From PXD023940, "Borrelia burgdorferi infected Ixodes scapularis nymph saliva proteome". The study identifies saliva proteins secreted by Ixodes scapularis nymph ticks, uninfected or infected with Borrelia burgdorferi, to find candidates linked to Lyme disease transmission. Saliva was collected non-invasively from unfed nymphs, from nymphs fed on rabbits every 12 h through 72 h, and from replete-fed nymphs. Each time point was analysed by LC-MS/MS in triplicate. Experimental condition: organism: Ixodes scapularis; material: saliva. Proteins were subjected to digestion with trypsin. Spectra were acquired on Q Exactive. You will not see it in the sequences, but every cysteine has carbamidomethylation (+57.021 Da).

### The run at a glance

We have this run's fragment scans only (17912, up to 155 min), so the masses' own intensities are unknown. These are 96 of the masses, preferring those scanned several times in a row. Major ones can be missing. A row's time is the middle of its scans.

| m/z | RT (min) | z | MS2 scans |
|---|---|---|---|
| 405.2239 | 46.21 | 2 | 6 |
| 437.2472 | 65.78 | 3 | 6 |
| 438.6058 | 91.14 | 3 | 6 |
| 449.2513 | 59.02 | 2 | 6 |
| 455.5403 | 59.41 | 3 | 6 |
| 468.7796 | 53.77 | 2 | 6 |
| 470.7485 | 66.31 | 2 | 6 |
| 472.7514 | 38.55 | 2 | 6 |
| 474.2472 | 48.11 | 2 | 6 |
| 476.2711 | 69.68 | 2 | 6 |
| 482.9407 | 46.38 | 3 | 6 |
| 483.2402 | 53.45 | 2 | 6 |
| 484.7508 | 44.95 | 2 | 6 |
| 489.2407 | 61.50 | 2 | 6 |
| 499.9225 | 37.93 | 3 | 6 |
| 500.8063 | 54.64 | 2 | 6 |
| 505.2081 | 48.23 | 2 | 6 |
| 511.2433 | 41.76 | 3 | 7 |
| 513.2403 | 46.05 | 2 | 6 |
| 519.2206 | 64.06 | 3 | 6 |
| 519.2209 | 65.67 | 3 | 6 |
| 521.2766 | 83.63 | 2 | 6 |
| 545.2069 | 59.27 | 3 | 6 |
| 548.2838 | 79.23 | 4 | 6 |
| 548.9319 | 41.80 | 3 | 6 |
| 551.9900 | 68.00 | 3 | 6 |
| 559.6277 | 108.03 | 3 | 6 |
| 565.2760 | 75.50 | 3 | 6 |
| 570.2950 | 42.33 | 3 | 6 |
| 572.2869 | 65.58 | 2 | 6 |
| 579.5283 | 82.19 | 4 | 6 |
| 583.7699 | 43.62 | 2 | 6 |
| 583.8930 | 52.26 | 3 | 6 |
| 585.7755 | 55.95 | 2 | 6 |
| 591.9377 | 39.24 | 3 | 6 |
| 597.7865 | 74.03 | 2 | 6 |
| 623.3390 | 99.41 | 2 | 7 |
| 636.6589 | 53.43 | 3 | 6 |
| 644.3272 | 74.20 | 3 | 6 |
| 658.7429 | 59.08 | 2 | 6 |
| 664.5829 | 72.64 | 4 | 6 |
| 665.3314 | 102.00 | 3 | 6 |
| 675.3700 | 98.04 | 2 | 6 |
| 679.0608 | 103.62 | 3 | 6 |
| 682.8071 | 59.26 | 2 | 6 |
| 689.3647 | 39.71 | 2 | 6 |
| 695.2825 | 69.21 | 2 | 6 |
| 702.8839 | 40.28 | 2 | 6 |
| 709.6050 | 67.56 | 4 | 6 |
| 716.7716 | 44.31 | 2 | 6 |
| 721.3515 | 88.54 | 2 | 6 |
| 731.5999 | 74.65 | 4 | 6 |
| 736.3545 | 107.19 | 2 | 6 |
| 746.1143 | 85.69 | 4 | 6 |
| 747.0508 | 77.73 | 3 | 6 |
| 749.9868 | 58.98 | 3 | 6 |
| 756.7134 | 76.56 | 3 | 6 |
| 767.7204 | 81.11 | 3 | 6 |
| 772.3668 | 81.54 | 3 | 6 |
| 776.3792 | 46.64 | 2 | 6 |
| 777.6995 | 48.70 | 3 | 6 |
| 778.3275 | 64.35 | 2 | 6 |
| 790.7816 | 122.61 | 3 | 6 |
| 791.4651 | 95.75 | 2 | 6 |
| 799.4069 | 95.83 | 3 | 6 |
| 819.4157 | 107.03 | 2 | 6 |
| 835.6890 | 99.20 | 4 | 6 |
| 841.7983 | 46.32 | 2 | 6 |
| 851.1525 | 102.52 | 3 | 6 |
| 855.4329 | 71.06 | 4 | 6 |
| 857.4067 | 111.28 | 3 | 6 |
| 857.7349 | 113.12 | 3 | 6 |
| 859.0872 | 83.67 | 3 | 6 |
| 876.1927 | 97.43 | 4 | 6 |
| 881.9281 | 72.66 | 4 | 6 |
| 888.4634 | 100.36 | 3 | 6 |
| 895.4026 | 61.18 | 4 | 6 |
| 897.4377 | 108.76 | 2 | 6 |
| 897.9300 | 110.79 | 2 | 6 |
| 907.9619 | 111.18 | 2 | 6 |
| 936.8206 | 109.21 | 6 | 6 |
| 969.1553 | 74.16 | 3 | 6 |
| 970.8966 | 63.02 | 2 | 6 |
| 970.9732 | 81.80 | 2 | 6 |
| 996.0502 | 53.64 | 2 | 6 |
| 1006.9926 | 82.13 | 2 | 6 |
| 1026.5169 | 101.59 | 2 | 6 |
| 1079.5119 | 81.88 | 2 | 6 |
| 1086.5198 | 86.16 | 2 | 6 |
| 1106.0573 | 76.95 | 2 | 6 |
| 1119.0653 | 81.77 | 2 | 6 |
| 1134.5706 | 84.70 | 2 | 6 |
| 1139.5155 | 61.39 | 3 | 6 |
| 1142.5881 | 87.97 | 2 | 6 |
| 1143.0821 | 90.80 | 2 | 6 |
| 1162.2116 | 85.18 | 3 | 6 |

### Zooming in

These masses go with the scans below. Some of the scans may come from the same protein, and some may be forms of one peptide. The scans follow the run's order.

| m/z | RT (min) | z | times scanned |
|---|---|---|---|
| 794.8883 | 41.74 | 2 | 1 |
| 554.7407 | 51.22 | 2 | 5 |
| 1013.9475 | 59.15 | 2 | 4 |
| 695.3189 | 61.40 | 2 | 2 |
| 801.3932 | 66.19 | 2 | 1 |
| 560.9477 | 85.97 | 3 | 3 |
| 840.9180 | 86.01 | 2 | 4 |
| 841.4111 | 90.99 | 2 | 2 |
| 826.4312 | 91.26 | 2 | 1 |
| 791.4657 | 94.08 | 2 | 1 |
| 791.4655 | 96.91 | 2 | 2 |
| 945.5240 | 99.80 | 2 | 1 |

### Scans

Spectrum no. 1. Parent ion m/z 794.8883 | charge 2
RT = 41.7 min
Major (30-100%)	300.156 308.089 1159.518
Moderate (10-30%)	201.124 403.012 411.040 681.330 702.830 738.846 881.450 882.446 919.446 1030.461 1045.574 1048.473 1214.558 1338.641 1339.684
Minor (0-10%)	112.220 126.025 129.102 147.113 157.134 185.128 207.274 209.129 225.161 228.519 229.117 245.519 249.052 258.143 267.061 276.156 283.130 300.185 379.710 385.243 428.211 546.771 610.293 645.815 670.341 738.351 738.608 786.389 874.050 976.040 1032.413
Rank 1: IADIQEGDKEDVEK
Probability: 99%
Not ruled out: none
Protein: Aldehyde dehydrogenase, putative (IscW_ISCW009197, B7PZT2)
Peak labels: 129.102 y1-18 | 147.113 y1 | 157.134 a2 | 185.128 b2 | 258.143 y2-18 | 276.156 y2 | 300.156 b3 | 670.341 b6 | 702.830 y12(2+) | 738.351 y13(2+) | 738.846 y13(2+) M+1 | 786.389 prec-17(2+) | 919.446 y8 | 1030.461 y9-18 | 1048.473 y9 | 1159.518 y10-17 | 1214.558 b11

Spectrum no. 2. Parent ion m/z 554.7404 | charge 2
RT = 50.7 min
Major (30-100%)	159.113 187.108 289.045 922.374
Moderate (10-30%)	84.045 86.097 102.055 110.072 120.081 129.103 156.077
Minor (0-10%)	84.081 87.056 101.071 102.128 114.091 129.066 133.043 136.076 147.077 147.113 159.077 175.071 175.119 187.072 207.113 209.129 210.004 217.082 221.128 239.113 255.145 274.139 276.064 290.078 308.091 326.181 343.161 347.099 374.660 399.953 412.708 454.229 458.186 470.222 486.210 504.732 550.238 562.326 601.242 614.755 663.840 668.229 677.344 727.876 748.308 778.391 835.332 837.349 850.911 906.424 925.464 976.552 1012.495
Rank 1: SVSSFDCAVH
Probability: 99%
Not ruled out: none
Protein: Secreted cystatin, putative (8053082, B7PKZ0)
Peak labels: 110.072 imm(H) | 120.081 imm(F) | 133.043 imm(C(cam)) | 147.077 int. SS-28 | 156.077 y1 | 159.113 a2 | 175.071 int. SS | 187.108 b2 | 255.145 y2 | 274.139 b3 | 276.064 int. DC | 326.181 y3 | 343.161 b4-18 | 347.099 int. DCA | 374.660 y6(2+) | 486.210 y4 | 601.242 y5 | 748.308 y6 | 835.332 y7 | 922.374 y8

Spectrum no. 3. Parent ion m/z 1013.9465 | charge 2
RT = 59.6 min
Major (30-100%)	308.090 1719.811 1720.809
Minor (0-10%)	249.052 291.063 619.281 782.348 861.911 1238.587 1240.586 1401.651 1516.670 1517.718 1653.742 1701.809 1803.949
Rank 1: unidentified

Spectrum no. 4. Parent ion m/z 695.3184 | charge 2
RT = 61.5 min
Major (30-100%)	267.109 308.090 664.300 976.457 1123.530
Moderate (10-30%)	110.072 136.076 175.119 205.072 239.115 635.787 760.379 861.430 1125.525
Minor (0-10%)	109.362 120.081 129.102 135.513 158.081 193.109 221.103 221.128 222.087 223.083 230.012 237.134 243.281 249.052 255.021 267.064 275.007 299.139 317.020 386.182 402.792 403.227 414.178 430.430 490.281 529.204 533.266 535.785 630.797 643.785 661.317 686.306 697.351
Rank 1: (fo)-THFDTVEEVER
Probability: 80%
Not ruled out: T(fo)HFDTVEEVER (5%)
The doubt is over which residue is modified.
Protein: Secreted cystatin, putative (8053082, B7PKZ0)
Peak labels (best match): 110.072 imm(H) | 120.081 imm(F) | 175.119 y1 | 239.115 a2 | 267.109 b2 | 386.182 a3 | 403.227 y3 | 414.178 b3 | 529.204 b4 | 630.797 y10(2+) | 661.317 y5 | 686.306 prec-18(2+) | 760.379 y6 | 861.430 y7 | 976.457 y8 | 1123.530 y9

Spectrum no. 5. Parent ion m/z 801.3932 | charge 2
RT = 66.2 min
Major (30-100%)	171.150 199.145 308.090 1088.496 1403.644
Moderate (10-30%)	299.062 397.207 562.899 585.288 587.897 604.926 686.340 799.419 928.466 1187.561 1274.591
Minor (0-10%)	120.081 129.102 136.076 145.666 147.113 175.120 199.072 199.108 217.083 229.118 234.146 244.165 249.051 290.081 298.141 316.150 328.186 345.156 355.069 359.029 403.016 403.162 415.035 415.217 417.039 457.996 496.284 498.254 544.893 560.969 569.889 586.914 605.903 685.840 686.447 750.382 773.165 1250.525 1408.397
Rank 1: VVESVCELTSTYSK
Probability: 99%
Not ruled out: none
Protein: Secreted cystatin, putative (8053082, B7PKZ0)
Peak labels: 129.102 y1-18 | 136.076 imm(Y) | 147.113 y1 | 171.150 a2 | 199.072 int. ES-18 | 199.145 b2 | 217.083 int. ES | 229.118 int. VE | 234.146 y2 | 290.081 int. CE | 298.141 int. VES-18 | 316.150 int. VES | 328.186 b3 | 397.207 y3 | 403.162 int. CEL | 415.217 b4 | 496.284 b5-18 | 498.254 y4 | 585.288 y5 | 686.340 y6 | 799.419 y7 | 928.466 y8 | 1088.496 y9 | 1187.561 y10 | 1274.591 y11 | 1403.644 y12

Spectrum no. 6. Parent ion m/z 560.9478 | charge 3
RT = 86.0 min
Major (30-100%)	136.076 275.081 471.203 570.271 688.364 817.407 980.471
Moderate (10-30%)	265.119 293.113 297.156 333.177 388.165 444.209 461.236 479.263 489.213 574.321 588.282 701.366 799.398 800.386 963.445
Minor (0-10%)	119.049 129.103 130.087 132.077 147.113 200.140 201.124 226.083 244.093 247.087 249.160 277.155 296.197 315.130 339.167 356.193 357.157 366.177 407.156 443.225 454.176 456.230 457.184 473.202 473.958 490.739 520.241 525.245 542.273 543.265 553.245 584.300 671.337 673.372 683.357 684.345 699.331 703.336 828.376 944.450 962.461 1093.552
Rank 1: NCITVIYENLQGEK
Probability: 99%
Not ruled out: none
Protein: Secreted cystatin, putative (8053082, B7PKZ0)
Peak labels: 129.103 y1-18 | 130.087 y1-17 | 136.076 imm(Y) | 147.113 y1 | 201.124 int. TV | 226.083 int. EN-18 | 244.093 int. EN | 247.087 a2 | 249.160 int. IY-28 | 265.119 int. YE-28 | 275.081 b2 | 277.155 int. IY | 293.113 int. YE | 315.130 int. QGE | 333.177 y3 | 356.193 int. NLQ | 388.165 b3 | 407.156 int. YEN | 443.225 y4-18 | 444.209 y4-17 | 461.236 y4 | 471.203 b4-18 | 489.213 b4 | 490.739 y8(2+) | 520.241 int. IYEN | 570.271 b5-18 | 574.321 y5 | 588.282 b5 | 671.337 y6-17 | 673.372 a6 | 683.357 b6-18 | 684.345 b6-17 | 688.364 y6 | 701.366 b6 | 799.398 y7-18 | 800.386 y7-17 | 817.407 y7 | 962.461 y8-18 | 963.445 y8-17 | 980.471 y8 | 1093.552 y9

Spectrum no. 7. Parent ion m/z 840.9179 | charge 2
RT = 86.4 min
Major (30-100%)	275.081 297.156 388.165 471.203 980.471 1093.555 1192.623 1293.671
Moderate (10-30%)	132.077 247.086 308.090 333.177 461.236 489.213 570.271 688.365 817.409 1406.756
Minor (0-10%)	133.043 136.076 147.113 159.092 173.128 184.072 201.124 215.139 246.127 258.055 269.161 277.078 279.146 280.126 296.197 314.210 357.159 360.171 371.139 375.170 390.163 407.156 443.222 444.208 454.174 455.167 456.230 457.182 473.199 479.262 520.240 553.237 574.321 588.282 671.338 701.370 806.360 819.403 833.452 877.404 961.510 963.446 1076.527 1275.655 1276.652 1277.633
Same neutral mass as scan 6, at another charge and at about the same time. Shared peaks include scan 6's y1, y3, y4, y5, y6, y7, y8 and y9.
Rank 1: NCITVIYENLQGEK
Probability: 99%
Not ruled out: none
Protein: Secreted cystatin, putative (8053082, B7PKZ0)
Peak labels: 133.043 imm(C(cam)) | 136.076 imm(Y) | 147.113 y1 | 173.128 int. TV-28 | 201.124 int. TV | 215.139 int. IT | 247.086 a2 | 258.055 b2-17 | 275.081 b2 | 296.197 int. ITV-18 | 314.210 int. ITV | 333.177 y3 | 357.159 int. CIT-18 | 360.171 a3 | 371.139 b3-17 | 375.170 int. CIT | 388.165 b3 | 407.156 int. YEN | 443.222 y4-18 | 444.208 y4-17 | 461.236 y4 | 471.203 b4-18 | 489.213 b4 | 520.240 int. IYEN | 570.271 b5-18 | 574.321 y5 | 588.282 b5 | 671.338 y6-17 | 688.365 y6 | 701.370 b6 | 817.409 y7 | 963.446 y8-17 | 980.471 y8 | 1076.527 y9-17 | 1093.555 y9 | 1192.623 y10 | 1275.655 y11-18 | 1276.652 y11-17 | 1293.671 y11 | 1406.756 y12

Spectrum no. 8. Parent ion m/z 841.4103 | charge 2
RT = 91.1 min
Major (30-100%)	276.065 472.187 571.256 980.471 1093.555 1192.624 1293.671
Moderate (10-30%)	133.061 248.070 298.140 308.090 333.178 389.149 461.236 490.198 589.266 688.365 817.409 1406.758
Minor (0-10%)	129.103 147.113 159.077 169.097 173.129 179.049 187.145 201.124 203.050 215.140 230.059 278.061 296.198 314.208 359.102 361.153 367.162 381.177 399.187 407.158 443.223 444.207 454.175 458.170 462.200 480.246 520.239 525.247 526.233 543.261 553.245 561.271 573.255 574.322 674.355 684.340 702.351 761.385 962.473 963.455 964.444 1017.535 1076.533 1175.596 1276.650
Against scan 6, the neutral mass is about 0.98 Da heavier. Recurring here: that scan's y1, y3, y4, y5, y6, y7, y8 and y9. Shifted by that mass: scan 6's b2 to 276.065, b3 to 389.149, b4 to 490.198, b5 to 589.266, b6 to 702.351.
Rank 1: N(deam)CITVIYENLQGEK
Probability: 99%
Not ruled out: none
Protein: Secreted cystatin, putative (8053082, B7PKZ0)
Peak labels: 129.103 y1-18 | 147.113 y1 | 173.129 int. TV-28 | 187.145 int. IT-28 | 201.124 int. TV | 215.140 int. IT | 248.070 a2 | 276.065 b2 | 296.198 int. ITV-18 | 314.208 int. ITV | 333.178 y3 | 361.153 a3 | 389.149 b3 | 407.158 int. YEN | 443.223 y4-18 | 444.207 y4-17 | 461.236 y4 | 462.200 a4 | 472.187 b4-18 | 490.198 b4 | 520.239 int. IYEN | 561.271 a5 | 571.256 b5-18 | 574.322 y5 | 589.266 b5 | 674.355 a6 | 684.340 b6-18 | 688.365 y6 | 702.351 b6 | 817.409 y7 | 980.471 y8 | 1076.533 y9-17 | 1093.555 y9 | 1175.596 y10-17 | 1192.624 y10 | 1276.650 y11-17 | 1293.671 y11 | 1406.758 y12

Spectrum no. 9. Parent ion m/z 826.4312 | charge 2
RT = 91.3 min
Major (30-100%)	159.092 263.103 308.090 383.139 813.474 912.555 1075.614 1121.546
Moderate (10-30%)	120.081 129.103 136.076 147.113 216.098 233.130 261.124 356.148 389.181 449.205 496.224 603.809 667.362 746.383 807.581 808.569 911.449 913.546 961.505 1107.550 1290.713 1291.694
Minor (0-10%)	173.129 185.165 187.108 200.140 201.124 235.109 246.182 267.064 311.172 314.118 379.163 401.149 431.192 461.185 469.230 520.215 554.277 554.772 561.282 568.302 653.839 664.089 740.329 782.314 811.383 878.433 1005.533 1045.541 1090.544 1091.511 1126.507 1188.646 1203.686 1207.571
Rank 1: FDVSQYVPEEIVVK
Probability: 99%
Not ruled out: none
Protein: Heat shock protein 20.6, putative (IscW_ISCW017709, B7PIN1)
Peak labels: 120.081 imm(F) | 129.103 y1-18 | 136.076 imm(Y) | 147.113 y1 | 235.109 a2 | 246.182 y2 | 263.103 b2 | 356.148 int. PEE | 379.163 int. SQY | 431.192 b4-18 | 449.205 b4 | 469.230 int. PEEI | 568.302 int. PEEIV | 740.329 b6 | 813.474 y7 | 912.555 y8 | 1075.614 y9 | 1290.713 y11

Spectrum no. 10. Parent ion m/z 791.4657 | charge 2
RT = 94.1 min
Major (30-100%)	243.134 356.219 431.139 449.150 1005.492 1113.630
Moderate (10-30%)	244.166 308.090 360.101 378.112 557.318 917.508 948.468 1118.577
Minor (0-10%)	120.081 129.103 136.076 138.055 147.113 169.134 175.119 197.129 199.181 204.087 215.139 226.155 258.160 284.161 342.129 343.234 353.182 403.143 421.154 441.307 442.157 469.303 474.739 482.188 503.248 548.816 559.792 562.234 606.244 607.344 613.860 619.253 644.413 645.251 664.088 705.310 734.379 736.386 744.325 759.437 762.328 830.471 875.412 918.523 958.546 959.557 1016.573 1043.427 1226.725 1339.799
Rank 1: ELLIHVEFDLILK
Probability: 65%
Not ruled out: none
Protein: Uncharacterized protein (zsa70, Q5W2B9, Borreliella burgdorferi), if the peptide is right
Peak labels: 120.081 imm(F) | 129.103 y1-18 | 147.113 y1 | 215.139 a2 | 243.134 b2 | 356.219 b3 | 441.307 a4 | 469.303 b4 | 557.318 y9(2+) | 613.860 y10(2+) | 1113.630 y9 | 1226.725 y10 | 1339.799 y11

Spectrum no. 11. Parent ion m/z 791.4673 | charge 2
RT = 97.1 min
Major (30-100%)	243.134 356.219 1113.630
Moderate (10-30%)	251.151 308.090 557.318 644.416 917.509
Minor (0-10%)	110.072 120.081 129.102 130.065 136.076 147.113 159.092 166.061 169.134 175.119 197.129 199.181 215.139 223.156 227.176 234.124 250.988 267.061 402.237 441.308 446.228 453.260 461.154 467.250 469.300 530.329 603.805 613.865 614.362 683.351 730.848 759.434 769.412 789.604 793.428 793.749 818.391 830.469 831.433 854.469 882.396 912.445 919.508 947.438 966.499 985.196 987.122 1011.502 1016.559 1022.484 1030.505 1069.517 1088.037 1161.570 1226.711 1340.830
Rank 1: ELLIHVEFDLILK
Probability: 70%
Not ruled out: none
Protein: Uncharacterized protein (zsa70, Q5W2B9, Borreliella burgdorferi), if the peptide is right
Peak labels: 110.072 imm(H) | 120.081 imm(F) | 129.102 y1-18 | 147.113 y1 | 199.181 int. LL-28 | 215.139 a2 | 223.156 int. IH-28 | 227.176 int. LL | 243.134 b2 | 251.151 int. IH | 356.219 b3 | 441.308 a4 | 469.300 b4 | 557.318 y9(2+) | 613.865 y10(2+) | 1113.630 y9 | 1226.711 y10

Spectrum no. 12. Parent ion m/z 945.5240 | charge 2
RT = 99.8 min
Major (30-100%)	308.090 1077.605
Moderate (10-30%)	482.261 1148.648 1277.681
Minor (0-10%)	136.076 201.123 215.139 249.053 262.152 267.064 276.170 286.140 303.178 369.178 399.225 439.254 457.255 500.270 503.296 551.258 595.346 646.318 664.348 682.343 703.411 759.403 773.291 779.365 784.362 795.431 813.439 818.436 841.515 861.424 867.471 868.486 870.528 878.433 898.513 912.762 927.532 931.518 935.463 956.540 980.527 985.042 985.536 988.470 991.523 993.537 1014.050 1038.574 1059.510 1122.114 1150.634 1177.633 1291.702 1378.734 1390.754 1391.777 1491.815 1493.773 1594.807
Rank 1: DGILTIEAPLPALEAPNR
Probability: 90%
Not ruled out: none
Protein: Heat shock protein 20.6, putative (IscW_ISCW017709, B7PIN1)
Peak labels: 286.140 b3 | 399.225 b4 | 457.255 y4 | 482.261 b5-18 | 500.270 b5 | 595.346 b6-18 | 682.343 y6-17 | 795.431 b8-18 | 813.439 b8 | 867.471 y8 | 1077.605 y10 | 1148.648 y11 | 1277.681 y12 | 1390.754 y13 | 1491.815 y14

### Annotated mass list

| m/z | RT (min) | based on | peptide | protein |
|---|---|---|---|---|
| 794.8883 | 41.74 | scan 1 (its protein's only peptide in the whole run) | IADIQEGDKEDVEK | Aldehyde dehydrogenase, putative (B7PZT2) (rests on one peptide) |
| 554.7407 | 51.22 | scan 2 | SVSSFDCAVH | Secreted cystatin, putative (B7PKZ0) |
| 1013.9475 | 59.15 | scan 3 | no label | - |
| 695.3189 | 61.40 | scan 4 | (fo)-THFDTVEEVER (site uncertain) | Secreted cystatin, putative (B7PKZ0) |
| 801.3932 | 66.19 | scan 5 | VVESVCELTSTYSK | Secreted cystatin, putative (B7PKZ0) |
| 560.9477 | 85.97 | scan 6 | NCITVIYENLQGEK | Secreted cystatin, putative (B7PKZ0) |
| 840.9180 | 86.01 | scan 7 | NCITVIYENLQGEK | Secreted cystatin, putative (B7PKZ0) |
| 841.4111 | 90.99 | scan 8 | N(deam)CITVIYENLQGEK | Secreted cystatin, putative (B7PKZ0) |
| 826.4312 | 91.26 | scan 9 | FDVSQYVPEEIVVK | Heat shock protein 20.6, putative (B7PIN1) |
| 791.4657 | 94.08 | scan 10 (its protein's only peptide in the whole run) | ELLIHVEFDLILK (uncertain) | zsa70, if the peptide is right (rests on one peptide) |
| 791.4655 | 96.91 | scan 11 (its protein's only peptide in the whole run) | ELLIHVEFDLILK (uncertain) | zsa70, if the peptide is right (rests on one peptide) |
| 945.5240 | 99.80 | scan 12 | DGILTIEAPLPALEAPNR | Heat shock protein 20.6, putative (B7PIN1) |

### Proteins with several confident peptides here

- Scans 2, 4, 5, 6, 7 and 8: 4 peptides of Secreted cystatin, putative (8053082, B7PKZ0). These scans cover residues 57-67, 84-97 and 110-133 of its 133 residues.
- Scans 9 and 12: 2 peptides of Heat shock protein 20.6, putative (IscW_ISCW017709, B7PIN1). These scans cover residues 94-107 and 154-171 of its 180 residues.